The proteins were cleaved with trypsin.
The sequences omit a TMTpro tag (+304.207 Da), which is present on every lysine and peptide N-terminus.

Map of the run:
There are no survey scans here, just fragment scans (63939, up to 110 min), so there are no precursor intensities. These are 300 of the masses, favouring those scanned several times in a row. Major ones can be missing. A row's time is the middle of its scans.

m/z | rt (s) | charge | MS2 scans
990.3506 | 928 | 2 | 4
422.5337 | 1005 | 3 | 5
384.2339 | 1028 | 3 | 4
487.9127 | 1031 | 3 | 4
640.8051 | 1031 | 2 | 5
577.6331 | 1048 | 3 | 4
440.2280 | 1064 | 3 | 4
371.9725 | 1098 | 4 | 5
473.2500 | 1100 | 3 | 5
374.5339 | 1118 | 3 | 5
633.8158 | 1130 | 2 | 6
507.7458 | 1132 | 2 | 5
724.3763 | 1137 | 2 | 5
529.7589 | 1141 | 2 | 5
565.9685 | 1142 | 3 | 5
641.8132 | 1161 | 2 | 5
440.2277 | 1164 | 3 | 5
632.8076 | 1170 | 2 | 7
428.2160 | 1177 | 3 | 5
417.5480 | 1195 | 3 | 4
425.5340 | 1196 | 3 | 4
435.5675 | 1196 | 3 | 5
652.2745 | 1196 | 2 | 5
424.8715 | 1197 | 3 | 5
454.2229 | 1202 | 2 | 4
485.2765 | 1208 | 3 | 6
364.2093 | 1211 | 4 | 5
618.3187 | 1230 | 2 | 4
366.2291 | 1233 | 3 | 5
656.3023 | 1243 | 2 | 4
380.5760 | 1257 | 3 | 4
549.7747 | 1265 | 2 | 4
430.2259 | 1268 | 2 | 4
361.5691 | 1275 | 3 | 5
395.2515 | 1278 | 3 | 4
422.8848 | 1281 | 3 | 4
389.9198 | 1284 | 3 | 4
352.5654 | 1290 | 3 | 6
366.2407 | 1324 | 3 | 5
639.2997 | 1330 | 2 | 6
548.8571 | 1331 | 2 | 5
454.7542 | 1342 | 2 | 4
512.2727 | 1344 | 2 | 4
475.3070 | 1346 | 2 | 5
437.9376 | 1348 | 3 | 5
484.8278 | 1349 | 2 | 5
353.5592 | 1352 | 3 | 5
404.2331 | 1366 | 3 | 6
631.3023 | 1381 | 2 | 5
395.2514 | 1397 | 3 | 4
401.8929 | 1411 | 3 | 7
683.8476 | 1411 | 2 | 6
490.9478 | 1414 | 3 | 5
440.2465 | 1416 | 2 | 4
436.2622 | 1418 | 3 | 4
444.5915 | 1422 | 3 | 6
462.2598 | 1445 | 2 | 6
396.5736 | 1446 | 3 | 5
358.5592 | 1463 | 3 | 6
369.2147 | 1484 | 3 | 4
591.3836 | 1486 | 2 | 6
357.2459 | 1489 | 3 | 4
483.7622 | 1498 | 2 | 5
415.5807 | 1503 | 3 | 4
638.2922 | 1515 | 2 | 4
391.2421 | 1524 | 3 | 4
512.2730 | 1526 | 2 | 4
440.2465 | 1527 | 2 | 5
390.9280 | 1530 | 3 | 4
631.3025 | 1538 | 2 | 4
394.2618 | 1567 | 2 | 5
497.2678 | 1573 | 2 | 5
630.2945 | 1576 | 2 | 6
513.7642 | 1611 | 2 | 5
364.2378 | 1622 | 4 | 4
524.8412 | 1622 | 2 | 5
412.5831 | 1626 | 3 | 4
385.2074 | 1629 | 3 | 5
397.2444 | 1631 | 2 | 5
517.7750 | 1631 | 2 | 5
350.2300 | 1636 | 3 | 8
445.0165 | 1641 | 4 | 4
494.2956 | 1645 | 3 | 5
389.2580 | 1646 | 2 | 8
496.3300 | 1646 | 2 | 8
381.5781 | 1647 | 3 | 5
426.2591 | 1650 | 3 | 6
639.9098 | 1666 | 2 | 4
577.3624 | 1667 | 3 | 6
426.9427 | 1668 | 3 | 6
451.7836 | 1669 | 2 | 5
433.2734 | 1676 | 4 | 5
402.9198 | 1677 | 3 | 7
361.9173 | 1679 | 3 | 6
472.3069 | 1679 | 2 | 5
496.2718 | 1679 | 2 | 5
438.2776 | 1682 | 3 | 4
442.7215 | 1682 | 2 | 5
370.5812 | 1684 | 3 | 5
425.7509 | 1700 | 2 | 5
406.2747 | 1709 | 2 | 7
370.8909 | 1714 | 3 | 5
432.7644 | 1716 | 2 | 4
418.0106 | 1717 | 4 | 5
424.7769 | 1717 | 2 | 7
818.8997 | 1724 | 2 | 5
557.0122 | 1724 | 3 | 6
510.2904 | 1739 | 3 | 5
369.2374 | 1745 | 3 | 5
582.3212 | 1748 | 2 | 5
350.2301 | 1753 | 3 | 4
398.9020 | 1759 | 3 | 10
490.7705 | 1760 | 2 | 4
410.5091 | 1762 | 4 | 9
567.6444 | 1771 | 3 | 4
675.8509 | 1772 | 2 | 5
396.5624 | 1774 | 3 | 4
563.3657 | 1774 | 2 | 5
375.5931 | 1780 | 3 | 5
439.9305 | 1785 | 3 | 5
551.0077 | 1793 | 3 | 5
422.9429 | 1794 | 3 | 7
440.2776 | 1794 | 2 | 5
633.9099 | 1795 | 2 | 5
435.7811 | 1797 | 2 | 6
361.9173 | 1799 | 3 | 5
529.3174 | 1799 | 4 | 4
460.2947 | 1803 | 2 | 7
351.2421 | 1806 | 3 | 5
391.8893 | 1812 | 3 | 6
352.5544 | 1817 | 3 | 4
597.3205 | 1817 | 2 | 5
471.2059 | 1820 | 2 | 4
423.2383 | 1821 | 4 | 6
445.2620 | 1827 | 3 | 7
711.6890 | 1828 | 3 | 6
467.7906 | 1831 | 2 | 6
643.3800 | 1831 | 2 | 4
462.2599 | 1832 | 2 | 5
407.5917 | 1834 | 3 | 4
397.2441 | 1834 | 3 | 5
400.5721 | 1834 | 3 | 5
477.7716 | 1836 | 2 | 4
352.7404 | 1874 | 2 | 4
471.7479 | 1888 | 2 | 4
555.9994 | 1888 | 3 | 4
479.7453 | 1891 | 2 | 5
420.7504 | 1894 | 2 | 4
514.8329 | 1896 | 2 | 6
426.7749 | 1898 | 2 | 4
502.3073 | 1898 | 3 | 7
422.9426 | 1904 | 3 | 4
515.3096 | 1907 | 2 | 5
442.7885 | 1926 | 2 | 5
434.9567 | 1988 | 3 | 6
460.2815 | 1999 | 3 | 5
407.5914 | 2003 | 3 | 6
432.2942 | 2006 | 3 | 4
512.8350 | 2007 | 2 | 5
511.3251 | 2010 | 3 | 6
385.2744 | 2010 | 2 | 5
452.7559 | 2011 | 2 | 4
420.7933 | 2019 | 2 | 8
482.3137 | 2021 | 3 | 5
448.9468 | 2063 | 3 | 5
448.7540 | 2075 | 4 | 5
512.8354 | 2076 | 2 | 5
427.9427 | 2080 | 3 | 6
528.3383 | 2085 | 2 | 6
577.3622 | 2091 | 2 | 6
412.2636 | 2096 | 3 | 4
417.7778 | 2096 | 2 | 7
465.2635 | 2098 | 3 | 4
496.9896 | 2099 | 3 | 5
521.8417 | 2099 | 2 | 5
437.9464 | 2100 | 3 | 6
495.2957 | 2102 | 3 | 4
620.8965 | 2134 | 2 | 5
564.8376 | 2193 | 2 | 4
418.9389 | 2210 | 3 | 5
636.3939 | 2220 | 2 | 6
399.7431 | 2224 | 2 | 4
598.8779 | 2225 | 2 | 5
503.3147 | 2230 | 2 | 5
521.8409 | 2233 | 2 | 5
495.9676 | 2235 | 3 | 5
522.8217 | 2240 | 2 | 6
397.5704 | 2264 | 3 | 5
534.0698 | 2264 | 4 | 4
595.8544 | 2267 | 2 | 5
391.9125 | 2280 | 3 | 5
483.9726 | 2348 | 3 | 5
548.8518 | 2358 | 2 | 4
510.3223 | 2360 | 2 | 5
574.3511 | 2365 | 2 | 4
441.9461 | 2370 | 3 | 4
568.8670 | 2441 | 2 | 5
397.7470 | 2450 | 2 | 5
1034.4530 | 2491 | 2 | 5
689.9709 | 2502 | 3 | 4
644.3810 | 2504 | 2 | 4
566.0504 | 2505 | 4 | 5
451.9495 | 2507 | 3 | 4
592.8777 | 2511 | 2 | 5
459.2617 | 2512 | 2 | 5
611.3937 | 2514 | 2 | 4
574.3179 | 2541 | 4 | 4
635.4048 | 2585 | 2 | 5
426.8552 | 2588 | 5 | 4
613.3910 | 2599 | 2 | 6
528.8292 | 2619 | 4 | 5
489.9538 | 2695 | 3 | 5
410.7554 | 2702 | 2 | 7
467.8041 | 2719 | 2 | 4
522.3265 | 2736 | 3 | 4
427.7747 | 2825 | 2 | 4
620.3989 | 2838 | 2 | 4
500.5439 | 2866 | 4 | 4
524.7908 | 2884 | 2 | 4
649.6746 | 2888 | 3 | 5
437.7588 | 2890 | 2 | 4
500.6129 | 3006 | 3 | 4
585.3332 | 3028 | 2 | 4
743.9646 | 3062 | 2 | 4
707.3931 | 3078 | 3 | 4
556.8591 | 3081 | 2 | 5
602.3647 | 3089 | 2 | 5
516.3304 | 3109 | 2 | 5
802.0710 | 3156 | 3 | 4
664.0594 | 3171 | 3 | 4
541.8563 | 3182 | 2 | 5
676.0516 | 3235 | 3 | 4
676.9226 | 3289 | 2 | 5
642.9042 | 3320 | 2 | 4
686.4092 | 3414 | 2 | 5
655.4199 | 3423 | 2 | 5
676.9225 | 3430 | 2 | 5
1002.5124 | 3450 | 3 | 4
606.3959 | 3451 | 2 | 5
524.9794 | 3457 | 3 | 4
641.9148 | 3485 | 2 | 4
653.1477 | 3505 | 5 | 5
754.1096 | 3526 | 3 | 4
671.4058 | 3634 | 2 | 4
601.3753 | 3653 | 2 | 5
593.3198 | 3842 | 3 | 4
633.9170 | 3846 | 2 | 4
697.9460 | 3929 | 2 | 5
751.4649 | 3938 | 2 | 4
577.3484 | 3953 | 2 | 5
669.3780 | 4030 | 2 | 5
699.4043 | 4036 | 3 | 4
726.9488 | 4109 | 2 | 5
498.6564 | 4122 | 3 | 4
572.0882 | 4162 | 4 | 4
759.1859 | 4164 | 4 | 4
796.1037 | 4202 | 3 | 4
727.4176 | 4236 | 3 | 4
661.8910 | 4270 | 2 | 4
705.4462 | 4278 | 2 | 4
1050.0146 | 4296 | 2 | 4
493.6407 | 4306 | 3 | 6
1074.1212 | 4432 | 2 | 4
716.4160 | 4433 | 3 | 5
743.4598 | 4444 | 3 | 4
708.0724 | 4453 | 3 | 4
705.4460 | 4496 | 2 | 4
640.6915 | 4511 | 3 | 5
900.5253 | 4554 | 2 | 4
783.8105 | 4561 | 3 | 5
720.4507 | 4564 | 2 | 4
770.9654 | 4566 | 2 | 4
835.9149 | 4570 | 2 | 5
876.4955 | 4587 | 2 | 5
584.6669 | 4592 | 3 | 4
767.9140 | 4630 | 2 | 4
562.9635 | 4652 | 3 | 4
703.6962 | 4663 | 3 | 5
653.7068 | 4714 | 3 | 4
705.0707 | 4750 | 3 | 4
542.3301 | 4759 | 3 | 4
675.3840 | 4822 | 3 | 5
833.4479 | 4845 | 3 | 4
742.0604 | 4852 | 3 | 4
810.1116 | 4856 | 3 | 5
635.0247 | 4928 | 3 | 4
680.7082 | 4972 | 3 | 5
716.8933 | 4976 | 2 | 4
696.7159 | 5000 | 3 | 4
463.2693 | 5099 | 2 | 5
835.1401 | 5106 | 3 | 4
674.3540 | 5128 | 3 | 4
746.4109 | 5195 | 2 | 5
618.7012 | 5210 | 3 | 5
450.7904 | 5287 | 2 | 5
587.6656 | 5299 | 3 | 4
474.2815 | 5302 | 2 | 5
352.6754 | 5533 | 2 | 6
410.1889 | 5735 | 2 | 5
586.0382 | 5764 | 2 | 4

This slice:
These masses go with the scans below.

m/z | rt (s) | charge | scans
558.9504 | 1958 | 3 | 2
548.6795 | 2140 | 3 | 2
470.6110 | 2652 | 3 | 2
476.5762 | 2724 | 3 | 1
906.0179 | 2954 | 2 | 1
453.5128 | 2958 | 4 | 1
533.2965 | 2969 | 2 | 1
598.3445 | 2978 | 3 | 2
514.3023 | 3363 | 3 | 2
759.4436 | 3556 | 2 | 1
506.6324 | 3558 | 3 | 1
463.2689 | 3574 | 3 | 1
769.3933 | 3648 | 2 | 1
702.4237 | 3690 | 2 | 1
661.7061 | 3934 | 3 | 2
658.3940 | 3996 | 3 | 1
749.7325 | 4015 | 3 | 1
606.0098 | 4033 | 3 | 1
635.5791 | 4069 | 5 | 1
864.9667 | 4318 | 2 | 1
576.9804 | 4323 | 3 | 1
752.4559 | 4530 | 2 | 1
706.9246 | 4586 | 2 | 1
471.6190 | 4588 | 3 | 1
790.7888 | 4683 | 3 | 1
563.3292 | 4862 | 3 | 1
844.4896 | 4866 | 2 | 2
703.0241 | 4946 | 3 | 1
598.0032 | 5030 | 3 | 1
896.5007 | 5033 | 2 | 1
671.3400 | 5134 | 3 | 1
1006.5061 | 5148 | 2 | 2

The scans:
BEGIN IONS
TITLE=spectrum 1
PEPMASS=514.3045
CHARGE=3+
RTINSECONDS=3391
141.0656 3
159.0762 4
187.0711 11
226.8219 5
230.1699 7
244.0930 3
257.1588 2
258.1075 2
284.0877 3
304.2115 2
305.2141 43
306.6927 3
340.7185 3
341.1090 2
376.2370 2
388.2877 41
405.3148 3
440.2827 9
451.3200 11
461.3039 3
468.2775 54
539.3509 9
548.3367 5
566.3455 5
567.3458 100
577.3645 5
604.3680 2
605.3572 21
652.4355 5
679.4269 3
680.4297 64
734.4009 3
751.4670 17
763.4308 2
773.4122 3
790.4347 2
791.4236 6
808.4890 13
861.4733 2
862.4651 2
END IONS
Top candidate: YVLAGE(-h2o)GNK (very likely, 90%)
Peak identities:
- whole tag, 305.2141
- a1, 440.2827
- y1, 451.3200
- b1, 468.2775
- a2, 539.3509
- y2-NH3, 548.3367
- b2, 567.3458
- y3-NH3, 605.3572
- a3, 652.4355
- b3, 680.4297
- b4, 751.4670
- y5-NH3, 773.4122
- y5, 790.4347
- b5, 808.4890
- y6, 861.4733

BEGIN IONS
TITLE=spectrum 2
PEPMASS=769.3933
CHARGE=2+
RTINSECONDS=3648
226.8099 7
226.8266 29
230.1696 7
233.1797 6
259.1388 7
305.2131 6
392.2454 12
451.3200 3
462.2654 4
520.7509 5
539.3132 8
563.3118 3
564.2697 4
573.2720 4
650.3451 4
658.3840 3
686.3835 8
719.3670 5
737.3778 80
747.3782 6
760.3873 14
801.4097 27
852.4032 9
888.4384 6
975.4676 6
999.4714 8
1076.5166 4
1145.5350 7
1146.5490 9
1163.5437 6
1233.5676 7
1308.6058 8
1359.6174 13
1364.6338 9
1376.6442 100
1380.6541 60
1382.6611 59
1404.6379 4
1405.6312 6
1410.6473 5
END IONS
Top candidate: SFFDSSTSVTR (near certain, 99%)
Peak identities:
- y2-NH3, 259.1388
- whole tag, 305.2131
- b1, 392.2454
- y4, 462.2654
- b2, 539.3132
- y5, 563.3118
- y6, 650.3451
- a3, 658.3840
- b3, 686.3835
- y7-H2O, 719.3670
- y7, 737.3778
- precursor-H2O++, 760.3873
- b4, 801.4097
- y8, 852.4032
- b5, 888.4384
- b6, 975.4676
- y9, 999.4714
- b7, 1076.5166
- b8-H2O, 1145.5350
- y10, 1146.5490
- b8, 1163.5437

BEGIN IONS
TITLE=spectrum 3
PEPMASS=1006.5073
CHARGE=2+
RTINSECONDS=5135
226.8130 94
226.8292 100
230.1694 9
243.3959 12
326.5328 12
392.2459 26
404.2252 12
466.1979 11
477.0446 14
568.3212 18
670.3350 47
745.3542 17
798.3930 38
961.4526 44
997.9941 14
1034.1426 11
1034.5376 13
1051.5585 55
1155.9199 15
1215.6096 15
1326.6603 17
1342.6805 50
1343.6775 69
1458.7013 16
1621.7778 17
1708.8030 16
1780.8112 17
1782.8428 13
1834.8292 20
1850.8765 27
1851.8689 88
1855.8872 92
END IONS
Top candidate: SYDQYPSIGEFFVR (very likely, 90%)
Peak identities:
- b1, 392.2459
- y3-NH3, 404.2252
- y4, 568.3212
- b3, 670.3350
- b4, 798.3930
- b5, 961.4526
- precursor-NH3++, 997.9941
- y9-NH3, 1034.5376
- y9, 1051.5585
- y11, 1342.6805
- y11 M+1, 1343.6775

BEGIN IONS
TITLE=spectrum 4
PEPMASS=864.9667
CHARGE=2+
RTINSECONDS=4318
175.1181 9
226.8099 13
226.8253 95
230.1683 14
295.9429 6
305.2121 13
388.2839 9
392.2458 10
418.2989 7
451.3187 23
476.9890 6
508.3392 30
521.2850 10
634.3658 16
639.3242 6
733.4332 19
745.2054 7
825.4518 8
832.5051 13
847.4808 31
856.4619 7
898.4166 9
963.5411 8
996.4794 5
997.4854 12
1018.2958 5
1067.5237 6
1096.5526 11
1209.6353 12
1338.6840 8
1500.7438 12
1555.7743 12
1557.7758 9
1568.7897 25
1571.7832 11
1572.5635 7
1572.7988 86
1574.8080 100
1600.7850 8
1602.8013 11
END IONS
Top candidate: SELVVMQASGFTR (very likely, 90%)
Peak identities:
- y1, 175.1181
- whole tag, 305.2121
- b1, 392.2458
- b2, 521.2850
- b3, 634.3658
- b4, 733.4332
- b5, 832.5051
- precursor-NH3++, 856.4619
- b6, 963.5411
- y9, 996.4794

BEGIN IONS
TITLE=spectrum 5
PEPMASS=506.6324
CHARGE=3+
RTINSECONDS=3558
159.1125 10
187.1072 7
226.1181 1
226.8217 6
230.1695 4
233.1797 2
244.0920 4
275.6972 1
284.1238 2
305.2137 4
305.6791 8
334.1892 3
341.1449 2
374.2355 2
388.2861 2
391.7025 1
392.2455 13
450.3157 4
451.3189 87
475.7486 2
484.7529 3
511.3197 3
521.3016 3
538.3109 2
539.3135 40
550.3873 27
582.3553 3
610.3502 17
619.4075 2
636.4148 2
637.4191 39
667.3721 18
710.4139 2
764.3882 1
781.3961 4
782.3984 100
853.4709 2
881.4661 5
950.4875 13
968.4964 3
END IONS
Top candidate: SFAGDVSVK (near certain, 99%)
Peak identities:
- int(VS-CO), 159.1125
- int(VS), 187.1072
- int(AGD), 244.0920
- y2++, 275.6972
- whole tag, 305.2137
- b1, 392.2455
- y1, 451.3189
- a2, 511.3197
- b2-H2O, 521.3016
- b2, 539.3135
- y2, 550.3873
- a3, 582.3553
- b3, 610.3502
- y3-H2O, 619.4075
- y3, 637.4191
- b4, 667.3721
- b5-H2O, 764.3882
- b5, 782.3984
- a6, 853.4709
- b6, 881.4661
- b7-H2O, 950.4875
- b7, 968.4964

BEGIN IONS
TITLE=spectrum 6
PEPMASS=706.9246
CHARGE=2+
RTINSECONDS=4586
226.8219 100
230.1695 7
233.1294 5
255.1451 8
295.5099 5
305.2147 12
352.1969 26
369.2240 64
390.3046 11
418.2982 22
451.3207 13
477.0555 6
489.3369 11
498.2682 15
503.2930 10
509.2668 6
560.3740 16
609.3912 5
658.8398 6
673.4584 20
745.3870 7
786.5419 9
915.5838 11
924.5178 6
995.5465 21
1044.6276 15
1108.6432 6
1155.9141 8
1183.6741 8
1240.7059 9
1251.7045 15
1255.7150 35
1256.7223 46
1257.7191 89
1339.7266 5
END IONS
Top candidate: IAAILEEPPR (very likely, 90%); or LAAILEEPPR (long shot, 5%)
Peak identities for the first candidate:
- y2-NH3, 255.1451
- whole tag, 305.2147
- y3-NH3, 352.1969
- y3, 369.2240
- a1, 390.3046
- b1, 418.2982
- b2, 489.3369
- y4, 498.2682
- b3, 560.3740
- b4, 673.4584
- b5, 786.5419
- b6, 915.5838
- y8, 924.5178
- y9, 995.5465
- b7, 1044.6276

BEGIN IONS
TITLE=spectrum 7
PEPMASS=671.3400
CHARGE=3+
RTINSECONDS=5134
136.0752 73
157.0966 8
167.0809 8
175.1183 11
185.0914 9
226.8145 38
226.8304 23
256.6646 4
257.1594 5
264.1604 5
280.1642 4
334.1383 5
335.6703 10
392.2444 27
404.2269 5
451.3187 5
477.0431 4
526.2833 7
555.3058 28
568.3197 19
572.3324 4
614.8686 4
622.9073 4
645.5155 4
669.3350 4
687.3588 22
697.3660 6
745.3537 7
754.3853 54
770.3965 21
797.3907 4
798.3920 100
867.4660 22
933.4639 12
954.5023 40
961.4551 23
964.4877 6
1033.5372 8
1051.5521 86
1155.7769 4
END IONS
Same neutral mass as scan 3, at another charge and at about the same time. The peaks in common include that scan's b1, b4, b5, y4 and y9.
Top candidate: SYDQYPSIGEFFVR (near certain, 99%)
Peak identities:
- immonium Y, 136.0752
- int(PS-CO), 157.0966
- int(PS-H2O), 167.0809
- y1, 175.1183
- int(PS), 185.0914
- y2-NH3, 257.1594
- int(GEF), 334.1383
- b1, 392.2444
- y3-NH3, 404.2269
- y9++, 526.2833
- b2, 555.3058
- y4, 568.3197
- y5, 697.3660
- y6, 754.3853
- a4, 770.3965
- b4, 798.3920
- y7, 867.4660
- a5, 933.4639
- y8, 954.5023
- b5, 961.4551
- y9-H2O, 1033.5372
- y9, 1051.5521

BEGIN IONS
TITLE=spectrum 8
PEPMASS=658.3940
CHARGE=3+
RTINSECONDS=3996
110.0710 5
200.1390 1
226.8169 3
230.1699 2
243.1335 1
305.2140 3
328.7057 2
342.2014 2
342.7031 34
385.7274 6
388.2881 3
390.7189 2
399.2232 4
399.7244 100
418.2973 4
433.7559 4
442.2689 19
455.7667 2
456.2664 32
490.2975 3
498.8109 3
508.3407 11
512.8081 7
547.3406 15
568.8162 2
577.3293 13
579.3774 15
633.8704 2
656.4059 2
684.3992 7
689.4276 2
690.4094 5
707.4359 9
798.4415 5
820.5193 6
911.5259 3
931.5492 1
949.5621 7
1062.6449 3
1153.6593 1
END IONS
Top candidate: LEHNIIELQAKG (near certain, 99%)
Peak identities:
- immonium H, 110.0710
- int(IE), 243.1335
- whole tag, 305.2140
- b3++, 342.7031
- b4-H2O++, 390.7189
- b4++, 399.7244
- b1, 418.2973
- b5++, 456.2664
- y2, 508.3407
- b6++, 512.8081
- b2, 547.3406
- b7-NH3++, 568.8162
- b7++, 577.3293
- y3, 579.3774
- b8++, 633.8704
- a3, 656.4059
- b3, 684.3992
- y4-H2O, 689.4276
- y4-NH3, 690.4094
- y4, 707.4359
- b4, 798.4415
- y5, 820.5193
- b5, 911.5259
- y6-H2O, 931.5492
- y6, 949.5621
- y7, 1062.6449
- b7, 1153.6593

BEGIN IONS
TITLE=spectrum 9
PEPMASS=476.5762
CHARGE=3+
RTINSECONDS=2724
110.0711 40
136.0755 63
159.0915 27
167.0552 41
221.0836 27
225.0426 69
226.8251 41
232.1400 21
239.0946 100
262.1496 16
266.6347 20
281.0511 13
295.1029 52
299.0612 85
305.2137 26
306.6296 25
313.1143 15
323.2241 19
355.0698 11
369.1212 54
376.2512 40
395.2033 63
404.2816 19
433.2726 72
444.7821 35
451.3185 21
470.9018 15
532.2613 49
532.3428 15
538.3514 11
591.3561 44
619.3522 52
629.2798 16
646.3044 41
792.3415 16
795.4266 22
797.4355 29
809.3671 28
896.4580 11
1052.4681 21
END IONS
Top candidate: AGWYNHYGR (near certain, 99%)
Peak identities:
- immonium H, 110.0711
- immonium Y, 136.0755
- immonium W, 159.0915
- y2, 232.1400
- y4++, 266.6347
- whole tag, 305.2137
- b1, 376.2512
- y3, 395.2033
- b2, 433.2726
- precursor-NH3+++, 470.9018
- y4, 532.2613
- a3, 591.3561
- b3, 619.3522
- y5-NH3, 629.2798
- y5, 646.3044
- y6-NH3, 792.3415
- y6, 809.3671
- b5, 896.4580
- y8, 1052.4681

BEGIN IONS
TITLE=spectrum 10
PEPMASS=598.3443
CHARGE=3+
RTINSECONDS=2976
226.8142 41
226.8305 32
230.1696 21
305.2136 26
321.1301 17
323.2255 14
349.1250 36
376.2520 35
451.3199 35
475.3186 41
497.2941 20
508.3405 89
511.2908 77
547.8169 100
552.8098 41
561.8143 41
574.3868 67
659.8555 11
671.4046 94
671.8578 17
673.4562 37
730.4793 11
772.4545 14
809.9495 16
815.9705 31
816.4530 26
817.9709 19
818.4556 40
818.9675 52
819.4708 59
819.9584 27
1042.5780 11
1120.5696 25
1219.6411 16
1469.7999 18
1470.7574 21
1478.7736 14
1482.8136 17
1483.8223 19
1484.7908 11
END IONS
Top candidate: AVVVGGD(-h2o)HTYGK (very likely, 85%)
Peak identities:
- whole tag, 305.2136
- int(GGD(-h2o)H), 349.1250
- b1, 376.2520
- y1, 451.3199
- b2, 475.3186
- y2, 508.3405
- b8++, 511.2908
- b9-H2O++, 552.8098
- b9++, 561.8143
- b3, 574.3868
- y10++, 659.8555
- y3, 671.4046
- b11++, 671.8578
- b4, 673.4562
- b5, 730.4793
- y4, 772.4545
- y8, 1120.5696
- y9, 1219.6411

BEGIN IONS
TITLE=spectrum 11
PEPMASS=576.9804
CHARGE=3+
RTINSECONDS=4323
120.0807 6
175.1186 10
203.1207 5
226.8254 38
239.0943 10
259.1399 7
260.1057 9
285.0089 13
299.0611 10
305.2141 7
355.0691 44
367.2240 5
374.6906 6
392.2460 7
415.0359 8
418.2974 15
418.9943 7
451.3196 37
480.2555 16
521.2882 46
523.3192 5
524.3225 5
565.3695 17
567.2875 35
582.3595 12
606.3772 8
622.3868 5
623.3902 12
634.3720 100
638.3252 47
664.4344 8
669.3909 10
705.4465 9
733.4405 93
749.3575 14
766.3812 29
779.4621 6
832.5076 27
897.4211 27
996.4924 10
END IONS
Same neutral mass as scan 4, at another charge and at about the same time. Recurring here: that scan's b1, b2, b3, b4, b5, y1 and y9.
Top candidate: SELVVMQASGFTR (near certain, 99%)
Peak identities:
- immonium F, 120.0807
- y1, 175.1186
- y2-NH3, 259.1399
- int(MQ), 260.1057
- whole tag, 305.2141
- y7-H2O++, 374.6906
- b1, 392.2460
- y4, 480.2555
- b2, 521.2882
- y5, 567.2875
- a3, 606.3772
- b3, 634.3720
- y6, 638.3252
- a4, 705.4465
- b4, 733.4405
- y7-NH3, 749.3575
- y7, 766.3812
- b5, 832.5076
- y8, 897.4211
- y9, 996.4924

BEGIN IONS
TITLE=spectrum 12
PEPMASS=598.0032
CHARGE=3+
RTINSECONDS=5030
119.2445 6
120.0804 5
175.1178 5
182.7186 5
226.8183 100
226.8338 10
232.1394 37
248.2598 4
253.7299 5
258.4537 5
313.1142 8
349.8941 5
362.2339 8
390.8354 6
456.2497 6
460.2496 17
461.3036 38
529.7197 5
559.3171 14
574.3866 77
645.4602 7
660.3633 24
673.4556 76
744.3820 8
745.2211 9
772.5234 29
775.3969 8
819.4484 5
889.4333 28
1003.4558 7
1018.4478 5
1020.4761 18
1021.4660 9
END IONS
Top candidate: GVLVVMNDTVLDGR (near certain, 99%)
Peak identities:
- y1, 175.1178
- y2, 232.1394
- b1, 362.2339
- y4, 460.2496
- b2, 461.3036
- y5, 559.3171
- b3, 574.3866
- a4, 645.4602
- y6, 660.3633
- b4, 673.4556
- b5, 772.5234
- y7, 775.3969
- y8, 889.4333
- y9-NH3, 1003.4558
- y9, 1020.4761

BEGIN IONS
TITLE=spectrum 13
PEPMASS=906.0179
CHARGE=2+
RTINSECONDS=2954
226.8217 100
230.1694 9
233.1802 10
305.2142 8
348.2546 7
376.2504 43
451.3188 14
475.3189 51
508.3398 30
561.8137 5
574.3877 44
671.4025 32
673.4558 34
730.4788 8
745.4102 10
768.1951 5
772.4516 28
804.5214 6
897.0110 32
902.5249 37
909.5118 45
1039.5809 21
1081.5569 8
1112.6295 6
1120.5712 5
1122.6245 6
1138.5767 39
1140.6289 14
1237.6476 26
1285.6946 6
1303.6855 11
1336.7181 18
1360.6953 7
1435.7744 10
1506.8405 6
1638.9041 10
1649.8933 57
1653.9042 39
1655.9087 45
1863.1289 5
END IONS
Against scan 10, this peptide measures about 18.01 Da heavier. Recurring here: scan 10's b2, b3, b4, b5, y1, y2, y3 and y4. Moved by the same mass: scan 10's y8 to 1138.5767, y9 to 1237.6476.
Top candidate: AVVVGGDHTYGK (near certain, 99%)
Peak identities:
- whole tag, 305.2142
- a1, 348.2546
- b1, 376.2504
- y1, 451.3188
- b2, 475.3189
- y2, 508.3398
- b9-H2O++, 561.8137
- b3, 574.3877
- y3, 671.4025
- b4, 673.4558
- b5, 730.4788
- y4, 772.4516
- precursor-H2O++, 897.0110
- b7, 902.5249
- y5, 909.5118
- b8, 1039.5809
- y7, 1081.5569
- a9, 1112.6295
- y8-H2O, 1120.5712
- b9-H2O, 1122.6245
- y8, 1138.5767
- b9, 1140.6289
- y9, 1237.6476
- b10, 1303.6855
- y10, 1336.7181
- y11, 1435.7744

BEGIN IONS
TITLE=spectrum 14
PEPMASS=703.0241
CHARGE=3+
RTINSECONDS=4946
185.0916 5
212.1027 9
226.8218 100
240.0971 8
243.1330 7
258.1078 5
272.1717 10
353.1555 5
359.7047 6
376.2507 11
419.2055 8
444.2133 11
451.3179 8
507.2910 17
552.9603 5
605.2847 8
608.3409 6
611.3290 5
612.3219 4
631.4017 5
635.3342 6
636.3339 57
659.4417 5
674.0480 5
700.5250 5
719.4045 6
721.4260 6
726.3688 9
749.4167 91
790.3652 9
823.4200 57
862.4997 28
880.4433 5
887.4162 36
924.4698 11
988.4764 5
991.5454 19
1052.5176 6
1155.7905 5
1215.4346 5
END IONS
Top candidate: AMELLEQTPNAWM(ox)PR (near certain, 99%)
Peak identities:
- int(PN), 212.1027
- int(EQ-H2O), 240.0971
- int(EL), 243.1330
- int(EQ), 258.1078
- y2, 272.1717
- b1, 376.2507
- y3, 419.2055
- y7++, 444.2133
- b2, 507.2910
- y4, 605.2847
- a3, 608.3409
- y5-CH4SO, 612.3219
- b3, 636.3339
- a4, 721.4260
- y6-CH4SO, 726.3688
- b4, 749.4167
- y6, 790.3652
- y7-CH4SO, 823.4200
- b5, 862.4997
- y7, 887.4162
- y8-CH4SO, 924.4698
- b6, 991.5454

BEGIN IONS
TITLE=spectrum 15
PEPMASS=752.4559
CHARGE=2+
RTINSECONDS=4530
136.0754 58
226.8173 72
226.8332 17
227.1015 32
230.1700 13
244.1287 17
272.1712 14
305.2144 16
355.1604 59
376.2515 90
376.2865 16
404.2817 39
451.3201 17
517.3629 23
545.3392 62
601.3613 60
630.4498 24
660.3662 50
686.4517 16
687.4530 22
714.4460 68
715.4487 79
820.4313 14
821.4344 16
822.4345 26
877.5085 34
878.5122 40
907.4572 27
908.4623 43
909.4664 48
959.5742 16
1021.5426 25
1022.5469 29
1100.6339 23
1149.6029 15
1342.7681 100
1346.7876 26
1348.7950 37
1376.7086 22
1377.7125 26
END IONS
Top candidate: VLIVDDSAVIR (near certain, 99%)
Peak identities:
- whole tag, 305.2144
- a1, 376.2865
- b1, 404.2817
- b2, 517.3629
- y5, 545.3392
- b3, 630.4498
- y6, 660.3662
- b6, 959.5742
- y10, 1100.6339
Another precursor seems to contribute: APAGLYPEQLSGTAFTAPR, 3+, precursor 751.07. Ions: y2 272.1712, b4 601.3613, b5 714.4460, y8 820.4313, b6 877.5085, y9 907.4572

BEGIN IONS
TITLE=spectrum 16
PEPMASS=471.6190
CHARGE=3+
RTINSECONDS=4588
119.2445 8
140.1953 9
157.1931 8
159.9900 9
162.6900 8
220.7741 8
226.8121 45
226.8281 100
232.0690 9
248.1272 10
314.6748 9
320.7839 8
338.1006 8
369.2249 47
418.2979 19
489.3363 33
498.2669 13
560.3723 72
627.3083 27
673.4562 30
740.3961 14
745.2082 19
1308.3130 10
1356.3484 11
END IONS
The same neutral mass as scan 6, in a different charge state and at about the same time. The peaks in common include that scan's b1, b2, b3, b4, y3 and y4.
Top candidate: IAAILEEPPR (very likely, 90%); or LAAILEEPPR (long shot, 5%)
Peak identities for the first candidate:
- y3, 369.2249
- b1, 418.2979
- b2, 489.3363
- y4, 498.2669
- b3, 560.3723
- y5, 627.3083
- b4, 673.4562
- y6, 740.3961

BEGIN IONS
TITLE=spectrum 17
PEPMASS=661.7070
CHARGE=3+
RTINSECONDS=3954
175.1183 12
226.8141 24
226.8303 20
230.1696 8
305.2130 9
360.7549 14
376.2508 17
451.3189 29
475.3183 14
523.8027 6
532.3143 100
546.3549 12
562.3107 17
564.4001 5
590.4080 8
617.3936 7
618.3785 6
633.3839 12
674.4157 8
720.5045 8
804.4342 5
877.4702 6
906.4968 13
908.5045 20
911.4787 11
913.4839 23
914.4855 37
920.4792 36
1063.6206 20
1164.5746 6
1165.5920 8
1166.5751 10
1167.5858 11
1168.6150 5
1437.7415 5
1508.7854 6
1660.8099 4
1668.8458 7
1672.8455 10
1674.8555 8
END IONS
Top candidate: AVAAGMN(deam)PMDLKR (near certain, 99%)
Peak identities:
- y1, 175.1183
- whole tag, 305.2130
- y3++, 360.7549
- b1, 376.2508
- b2, 475.3183
- y6-NH3++, 523.8027
- y6++, 532.3143
- b3, 546.3549
- b4, 617.3936
- b5, 674.4157
- y3, 720.5045
- y12++, 804.4342
- b7, 920.4792
- y6, 1063.6206
- y10, 1437.7415
- y11, 1508.7854

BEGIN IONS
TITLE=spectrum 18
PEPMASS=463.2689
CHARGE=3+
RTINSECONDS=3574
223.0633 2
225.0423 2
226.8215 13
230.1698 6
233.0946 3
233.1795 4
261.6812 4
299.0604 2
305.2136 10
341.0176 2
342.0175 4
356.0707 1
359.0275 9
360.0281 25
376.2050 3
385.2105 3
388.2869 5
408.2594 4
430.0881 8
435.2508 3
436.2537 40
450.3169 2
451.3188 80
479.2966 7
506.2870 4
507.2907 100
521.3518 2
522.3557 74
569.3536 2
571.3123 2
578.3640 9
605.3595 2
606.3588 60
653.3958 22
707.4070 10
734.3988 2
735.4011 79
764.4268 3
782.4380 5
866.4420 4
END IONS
Top candidate: MAVEMAK (near certain, 99%)
Peak identities:
- y2++, 261.6812
- whole tag, 305.2136
- a1, 408.2594
- b1, 436.2537
- y1, 451.3188
- a2, 479.2966
- b2, 507.2907
- y2, 522.3557
- a3, 578.3640
- b3, 606.3588
- y3, 653.3958
- a4, 707.4070
- b4, 735.4011
- y4-H2O, 764.4268
- y4, 782.4380
- b5, 866.4420

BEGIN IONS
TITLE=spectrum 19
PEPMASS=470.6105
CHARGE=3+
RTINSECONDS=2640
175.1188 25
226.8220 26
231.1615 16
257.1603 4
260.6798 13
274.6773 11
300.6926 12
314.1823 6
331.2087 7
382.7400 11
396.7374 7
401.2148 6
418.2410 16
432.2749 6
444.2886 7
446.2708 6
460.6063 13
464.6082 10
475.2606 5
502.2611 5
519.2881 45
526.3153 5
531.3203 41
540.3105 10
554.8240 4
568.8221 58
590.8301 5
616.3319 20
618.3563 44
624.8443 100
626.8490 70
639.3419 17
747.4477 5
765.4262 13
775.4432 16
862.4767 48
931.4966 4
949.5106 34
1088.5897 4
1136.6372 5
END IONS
Top candidate: RSPFVTSGVR (near certain, 99%)
Peak identities:
- y1, 175.1188
- b1++, 231.1615
- y2-NH3, 257.1603
- b2++, 274.6773
- y3-NH3, 314.1823
- y3, 331.2087
- b4++, 396.7374
- y4-NH3, 401.2148
- y4, 418.2410
- b5++, 446.2708
- precursor-H2O+++, 464.6082
- y9++, 475.2606
- y5-NH3, 502.2611
- y5, 519.2881
- b2-NH3, 531.3203
- b7++, 540.3105
- b8++, 568.8221
- y6, 618.3563
- y7, 765.4262
- b4-NH3, 775.4432
- y8, 862.4767
- y9-H2O, 931.4966
- y9, 949.5106
- b8, 1136.6372

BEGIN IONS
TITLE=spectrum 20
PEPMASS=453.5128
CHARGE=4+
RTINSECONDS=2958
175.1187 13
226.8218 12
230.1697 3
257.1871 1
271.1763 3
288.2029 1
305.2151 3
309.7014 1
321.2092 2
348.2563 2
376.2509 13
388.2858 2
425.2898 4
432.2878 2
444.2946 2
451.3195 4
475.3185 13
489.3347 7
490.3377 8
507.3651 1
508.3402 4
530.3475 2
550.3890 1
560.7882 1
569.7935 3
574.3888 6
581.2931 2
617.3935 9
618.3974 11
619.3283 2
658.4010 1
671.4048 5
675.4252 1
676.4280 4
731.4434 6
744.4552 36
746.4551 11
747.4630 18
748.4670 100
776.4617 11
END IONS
The same neutral mass as scan 13, in a different charge state and at about the same time. Recurring here: that scan's b1, b2, b3, y1, y2 and y3.
Top candidate: AVVVGGDHTYGK (near certain, 99%)
Peak identities:
- whole tag, 305.2151
- a1, 348.2563
- b1, 376.2509
- y1, 451.3195
- b2, 475.3185
- y2, 508.3402
- y8-H2O++, 560.7882
- y8++, 569.7935
- b3, 574.3888
- y9++, 619.3283
- y3, 671.4048

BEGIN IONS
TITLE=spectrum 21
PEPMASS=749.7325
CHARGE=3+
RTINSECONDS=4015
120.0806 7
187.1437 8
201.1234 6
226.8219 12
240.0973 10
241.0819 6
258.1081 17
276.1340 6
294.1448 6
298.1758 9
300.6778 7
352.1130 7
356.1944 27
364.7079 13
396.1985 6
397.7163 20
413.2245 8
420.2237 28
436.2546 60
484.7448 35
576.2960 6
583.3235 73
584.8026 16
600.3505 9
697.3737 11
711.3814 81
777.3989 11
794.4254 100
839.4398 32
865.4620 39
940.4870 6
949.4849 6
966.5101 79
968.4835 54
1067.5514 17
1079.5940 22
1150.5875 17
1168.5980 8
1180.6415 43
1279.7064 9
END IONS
Top candidate: MFQQEVTITAPNGLHTR (near certain, 99%)
Peak identities:
- immonium F, 120.0806
- int(VT), 201.1234
- int(QE-H2O), 240.0973
- int(QE), 258.1081
- int(FQ), 276.1340
- y3-NH3, 396.1985
- y7++, 397.7163
- y3, 413.2245
- b1, 436.2546
- b2, 583.3235
- y6, 697.3737
- b3, 711.3814
- y7-NH3, 777.3989
- y7, 794.4254
- b4, 839.4398
- y8, 865.4620
- a5, 940.4870
- y9-NH3, 949.4849
- y9, 966.5101
- b5, 968.4835
- b6, 1067.5514
- y10, 1079.5940
- b7-H2O, 1150.5875
- b7, 1168.5980
- y11, 1180.6415
- y12, 1279.7064

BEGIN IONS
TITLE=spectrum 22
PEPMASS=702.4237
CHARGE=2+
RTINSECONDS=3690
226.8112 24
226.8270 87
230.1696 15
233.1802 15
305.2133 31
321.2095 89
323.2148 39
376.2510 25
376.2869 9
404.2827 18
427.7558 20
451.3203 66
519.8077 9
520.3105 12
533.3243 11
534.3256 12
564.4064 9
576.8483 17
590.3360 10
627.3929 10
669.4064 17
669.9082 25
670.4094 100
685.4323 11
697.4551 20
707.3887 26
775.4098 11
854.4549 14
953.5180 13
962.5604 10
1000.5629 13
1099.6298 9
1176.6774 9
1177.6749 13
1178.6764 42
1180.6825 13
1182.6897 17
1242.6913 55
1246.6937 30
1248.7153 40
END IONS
Top candidate: VSTDFVK (very likely, 90%)
Peak identities:
- whole tag, 305.2133
- a1, 376.2869
- b1, 404.2827
- y1, 451.3203
- y3, 697.4551
- b4, 707.3887
- b5, 854.4549
- b6, 953.5180
- y6, 1000.5629

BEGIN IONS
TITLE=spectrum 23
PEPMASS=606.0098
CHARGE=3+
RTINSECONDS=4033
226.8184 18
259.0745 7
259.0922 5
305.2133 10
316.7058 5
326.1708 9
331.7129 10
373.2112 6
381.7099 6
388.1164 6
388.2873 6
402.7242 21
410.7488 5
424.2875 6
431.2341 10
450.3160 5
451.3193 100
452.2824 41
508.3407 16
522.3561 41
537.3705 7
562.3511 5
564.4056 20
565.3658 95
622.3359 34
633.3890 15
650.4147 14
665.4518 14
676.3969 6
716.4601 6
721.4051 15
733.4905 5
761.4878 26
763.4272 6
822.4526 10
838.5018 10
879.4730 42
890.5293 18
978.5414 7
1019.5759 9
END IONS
Top candidate: FIPVEEM(ox)QAK (near certain, 99%)
Peak identities:
- int(EE), 259.0922
- whole tag, 305.2133
- int(PVE), 326.1708
- a1, 424.2875
- y1, 451.3193
- b1, 452.2824
- y2, 522.3561
- a2, 537.3705
- b2, 565.3658
- y3-NH3, 633.3890
- y3, 650.4147
- a4, 733.4905
- b4, 761.4878
- b5, 890.5293
- b6, 1019.5759

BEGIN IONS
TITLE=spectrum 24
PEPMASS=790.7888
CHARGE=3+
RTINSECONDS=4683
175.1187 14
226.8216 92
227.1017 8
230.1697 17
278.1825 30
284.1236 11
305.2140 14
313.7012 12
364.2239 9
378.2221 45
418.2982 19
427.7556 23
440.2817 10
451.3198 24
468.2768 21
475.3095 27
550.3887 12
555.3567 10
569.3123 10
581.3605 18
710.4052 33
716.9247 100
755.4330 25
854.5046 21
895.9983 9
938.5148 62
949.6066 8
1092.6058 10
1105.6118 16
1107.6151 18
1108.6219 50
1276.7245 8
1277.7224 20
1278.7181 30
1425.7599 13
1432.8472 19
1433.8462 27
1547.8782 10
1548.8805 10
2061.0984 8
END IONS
Top candidate: YLEIDPLSADKTQLR (near certain, 99%)
Peak identities:
- y1, 175.1187
- whole tag, 305.2140
- a1, 440.2817
- b1, 468.2768
- y5++, 475.3095
- b2, 581.3605
- b3, 710.4052
- y10++, 716.9247
- b5, 938.5148
- y5, 949.6066
- y10, 1432.8472
- y10 M+1, 1433.8462
- y11, 1547.8782
- y11 M+1, 1548.8805

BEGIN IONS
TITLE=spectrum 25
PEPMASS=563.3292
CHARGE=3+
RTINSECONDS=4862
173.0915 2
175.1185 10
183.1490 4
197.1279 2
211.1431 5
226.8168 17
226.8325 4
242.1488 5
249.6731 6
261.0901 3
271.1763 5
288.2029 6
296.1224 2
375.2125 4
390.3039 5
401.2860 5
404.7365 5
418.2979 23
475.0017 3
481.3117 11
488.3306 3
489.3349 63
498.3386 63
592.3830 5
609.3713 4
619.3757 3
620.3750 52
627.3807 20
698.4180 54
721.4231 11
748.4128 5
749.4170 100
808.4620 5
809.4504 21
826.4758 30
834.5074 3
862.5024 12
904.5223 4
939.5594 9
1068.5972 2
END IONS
Top candidate: LAMELQAEPIIR (near certain, 99%)
Peak identities:
- y1, 175.1185
- int(PI-CO), 183.1490
- int(PI), 211.1431
- int(LQ), 242.1488
- y4++, 249.6731
- int(ME), 261.0901
- y2-NH3, 271.1763
- y2, 288.2029
- a1, 390.3039
- y3, 401.2860
- y7-H2O++, 404.7365
- b1, 418.2979
- y4-NH3, 481.3117
- b2, 489.3349
- y4, 498.3386
- a3, 592.3830
- y5-H2O, 609.3713
- b3, 620.3750
- y5, 627.3807
- y6, 698.4180
- a4, 721.4231
- b4, 749.4170
- y7-H2O, 808.4620
- y7-NH3, 809.4504
- y7, 826.4758
- a5, 834.5074
- b5, 862.5024
- y8, 939.5594
- y9, 1068.5972

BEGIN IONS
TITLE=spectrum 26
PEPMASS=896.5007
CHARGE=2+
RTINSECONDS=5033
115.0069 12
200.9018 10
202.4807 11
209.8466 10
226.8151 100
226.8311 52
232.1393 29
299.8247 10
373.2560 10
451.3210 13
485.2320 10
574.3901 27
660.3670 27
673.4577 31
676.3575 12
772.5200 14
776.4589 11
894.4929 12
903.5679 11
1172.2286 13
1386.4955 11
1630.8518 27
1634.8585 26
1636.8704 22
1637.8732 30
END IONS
The same neutral mass as scan 12, in a different charge state and at about the same time. The peaks in common include that scan's b3, b4, b5, y2 and y6.
Top candidate: GVLVVMNDTVLDGR (very likely, 90%)
Peak identities:
- y2, 232.1393
- b3, 574.3901
- y6, 660.3670
- b4, 673.4577
- b5, 772.5200
- b6, 903.5679

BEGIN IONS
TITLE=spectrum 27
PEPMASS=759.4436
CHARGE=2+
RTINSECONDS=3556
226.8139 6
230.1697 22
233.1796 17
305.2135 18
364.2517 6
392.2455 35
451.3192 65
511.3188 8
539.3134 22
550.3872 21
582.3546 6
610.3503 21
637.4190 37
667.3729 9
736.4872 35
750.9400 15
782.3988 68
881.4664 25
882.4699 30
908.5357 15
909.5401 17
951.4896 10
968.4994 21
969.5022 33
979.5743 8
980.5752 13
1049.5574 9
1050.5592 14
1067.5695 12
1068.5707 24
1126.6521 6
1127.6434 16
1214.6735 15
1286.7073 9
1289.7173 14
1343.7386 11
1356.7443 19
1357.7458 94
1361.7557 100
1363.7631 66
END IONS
The same neutral mass as scan 5, in a different charge state and at about the same time. Shared peaks include that scan's b3, b4, b5, b6, b7, y1, y2 and y3.
Top candidate: SFAGDVSVK (near certain, 99%)
Peak identities:
- whole tag, 305.2135
- a1, 364.2517
- b1, 392.2455
- y1, 451.3192
- a2, 511.3188
- b2, 539.3134
- y2, 550.3872
- a3, 582.3546
- b3, 610.3503
- y3, 637.4190
- b4, 667.3729
- y4, 736.4872
- b5, 782.3988
- b6, 881.4664
- y6, 908.5357
- y6 M+1, 909.5401
- b7, 968.4994
- y7, 979.5743
- b8-H2O, 1049.5574
- b8, 1067.5695

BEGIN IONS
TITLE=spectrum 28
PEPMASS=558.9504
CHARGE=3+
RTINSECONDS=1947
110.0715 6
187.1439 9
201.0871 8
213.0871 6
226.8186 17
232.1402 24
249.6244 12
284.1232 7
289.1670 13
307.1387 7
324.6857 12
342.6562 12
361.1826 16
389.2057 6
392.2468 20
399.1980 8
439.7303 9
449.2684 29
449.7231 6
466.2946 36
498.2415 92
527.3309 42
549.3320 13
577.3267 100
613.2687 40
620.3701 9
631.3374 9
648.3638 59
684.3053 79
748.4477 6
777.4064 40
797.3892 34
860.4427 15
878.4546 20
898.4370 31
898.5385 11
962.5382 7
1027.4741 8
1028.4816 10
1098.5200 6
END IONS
Top candidate: SGQAETLADHEGR (near certain, 99%)
Peak identities:
- immonium H, 110.0715
- int(AE), 201.0871
- y2, 232.1402
- y4++, 249.6244
- y5++, 307.1387
- y6++, 342.6562
- y3, 361.1826
- b1, 392.2468
- y7++, 399.1980
- b2, 449.2684
- y8++, 449.7231
- y4, 498.2415
- a3, 549.3320
- b3, 577.3267
- y5, 613.2687
- a4, 620.3701
- b4-NH3, 631.3374
- b4, 648.3638
- y6, 684.3053
- b5, 777.4064
- y7, 797.3892
- b6-H2O, 860.4427
- b6, 878.4546
- y8, 898.4370
- y9, 1027.4741
- y9 M+1, 1028.4816
- y10, 1098.5200

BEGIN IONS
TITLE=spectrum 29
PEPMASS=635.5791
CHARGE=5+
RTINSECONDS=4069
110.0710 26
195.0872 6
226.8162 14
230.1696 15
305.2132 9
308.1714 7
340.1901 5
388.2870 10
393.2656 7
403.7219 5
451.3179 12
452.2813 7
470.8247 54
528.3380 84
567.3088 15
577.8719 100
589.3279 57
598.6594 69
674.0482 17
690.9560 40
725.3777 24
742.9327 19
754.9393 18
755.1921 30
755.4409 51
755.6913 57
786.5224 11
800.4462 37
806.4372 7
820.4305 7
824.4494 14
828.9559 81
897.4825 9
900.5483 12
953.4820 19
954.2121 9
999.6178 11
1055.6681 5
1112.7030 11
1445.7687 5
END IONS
Top candidate: FDGTVEVKDGHLIVN(deam)GKK (near certain, 99%)
Peak identities:
- immonium H, 110.0710
- int(GH), 195.0872
- whole tag, 305.2132
- int(GHL), 308.1714
- y1, 451.3179
- b1, 452.2813
- y3++, 470.8247
- y4++, 528.3380
- b2, 567.3088
- y5++, 577.8719
- b11+++, 598.6594
- b13+++, 674.0482
- y7++, 690.9560
- b4, 725.3777
- b8++, 742.9327
- b9++, 800.4462
- b5-H2O, 806.4372
- b5, 824.4494
- b10++, 828.9559
- b11++, 897.4825
- b6, 953.4820
- y4, 1055.6681

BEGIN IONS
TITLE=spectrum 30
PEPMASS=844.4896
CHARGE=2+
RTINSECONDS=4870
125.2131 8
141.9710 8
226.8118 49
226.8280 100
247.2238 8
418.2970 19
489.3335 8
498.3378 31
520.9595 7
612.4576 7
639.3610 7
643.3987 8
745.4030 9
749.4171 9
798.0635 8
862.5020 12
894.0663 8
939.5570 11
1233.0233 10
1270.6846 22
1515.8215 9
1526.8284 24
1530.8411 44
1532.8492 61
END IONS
The same neutral mass as scan 25, in a different charge state and at about the same time. The peaks in common include scan 25's b1, b2, b4, b5, y4 and y8.
Top candidate: LAMELQAEPIIR (very likely, 90%)
Peak identities:
- b1, 418.2970
- b2, 489.3335
- y4, 498.3378
- b4, 749.4171
- b5, 862.5020
- y8, 939.5570
- y11, 1270.6846

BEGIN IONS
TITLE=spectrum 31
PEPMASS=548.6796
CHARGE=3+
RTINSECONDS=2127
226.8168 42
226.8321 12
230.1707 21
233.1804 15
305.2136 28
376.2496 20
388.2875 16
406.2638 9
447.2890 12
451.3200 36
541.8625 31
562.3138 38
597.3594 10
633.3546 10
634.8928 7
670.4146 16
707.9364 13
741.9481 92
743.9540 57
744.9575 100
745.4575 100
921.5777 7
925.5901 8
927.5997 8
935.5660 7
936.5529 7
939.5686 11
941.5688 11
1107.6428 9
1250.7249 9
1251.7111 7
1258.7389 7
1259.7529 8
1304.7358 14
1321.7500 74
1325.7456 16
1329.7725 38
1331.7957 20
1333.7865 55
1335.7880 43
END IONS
Top candidate: AADAQKK (near certain, 98%)
Peak identities:
- whole tag, 305.2136
- b1, 376.2496
- b2, 447.2890
- y1, 451.3200
- y4++, 541.8625
- b3, 562.3138
- b6++, 597.3594
- b4, 633.3546
- y6++, 634.8928

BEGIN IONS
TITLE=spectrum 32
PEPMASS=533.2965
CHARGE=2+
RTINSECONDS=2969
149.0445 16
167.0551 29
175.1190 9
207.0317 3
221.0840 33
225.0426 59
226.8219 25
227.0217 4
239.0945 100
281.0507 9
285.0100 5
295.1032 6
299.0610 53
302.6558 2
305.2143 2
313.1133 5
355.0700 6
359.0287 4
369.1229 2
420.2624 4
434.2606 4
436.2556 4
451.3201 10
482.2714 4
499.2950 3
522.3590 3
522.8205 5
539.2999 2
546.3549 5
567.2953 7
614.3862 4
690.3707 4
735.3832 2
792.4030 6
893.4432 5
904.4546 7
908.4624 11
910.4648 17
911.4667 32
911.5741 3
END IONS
Top candidate: MMPAGVR (likely, 70%)
Peak identities:
- y1, 175.1190
- whole tag, 305.2143
- b1, 436.2556
- y5-NH3, 482.2714
- y5, 499.2950
- a2, 539.2999
- b2, 567.2953
- b4, 735.3832
- b5, 792.4030

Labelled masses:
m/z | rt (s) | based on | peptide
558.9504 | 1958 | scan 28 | SGQAETLADHEGR
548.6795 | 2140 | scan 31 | AADAQKK
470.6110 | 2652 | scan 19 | RSPFVTSGVR
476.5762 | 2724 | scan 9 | AGWYNHYGR
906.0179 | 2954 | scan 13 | AVVVGGDHTYGK
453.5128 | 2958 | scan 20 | AVVVGGDHTYGK
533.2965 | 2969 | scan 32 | MMPAGVR (uncertain)
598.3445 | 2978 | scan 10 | AVVVGGD(-h2o)HTYGK
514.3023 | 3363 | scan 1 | YVLAGE(-h2o)GNK
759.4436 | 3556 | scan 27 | SFAGDVSVK
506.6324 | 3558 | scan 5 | SFAGDVSVK
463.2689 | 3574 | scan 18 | MAVEMAK
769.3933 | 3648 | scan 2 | SFFDSSTSVTR
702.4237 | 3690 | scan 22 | VSTDFVK
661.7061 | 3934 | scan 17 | AVAAGMN(deam)PMDLKR
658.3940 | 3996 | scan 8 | LEHNIIELQAKG
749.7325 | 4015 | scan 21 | MFQQEVTITAPNGLHTR
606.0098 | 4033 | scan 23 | FIPVEEM(ox)QAK
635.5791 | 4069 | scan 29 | FDGTVEVKDGHLIVN(deam)GKK
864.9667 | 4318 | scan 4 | SELVVMQASGFTR
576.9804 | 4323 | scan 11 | SELVVMQASGFTR
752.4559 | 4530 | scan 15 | VLIVDDSAVIR
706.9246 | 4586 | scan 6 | IAAILEEPPR
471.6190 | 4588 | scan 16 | IAAILEEPPR
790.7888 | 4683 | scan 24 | YLEIDPLSADKTQLR
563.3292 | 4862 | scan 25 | LAMELQAEPIIR
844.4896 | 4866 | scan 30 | LAMELQAEPIIR
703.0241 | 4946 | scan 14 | AMELLEQTPNAWM(ox)PR
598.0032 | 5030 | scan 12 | GVLVVMNDTVLDGR
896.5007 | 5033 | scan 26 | GVLVVMNDTVLDGR
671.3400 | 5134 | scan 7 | SYDQYPSIGEFFVR
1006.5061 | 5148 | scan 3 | SYDQYPSIGEFFVR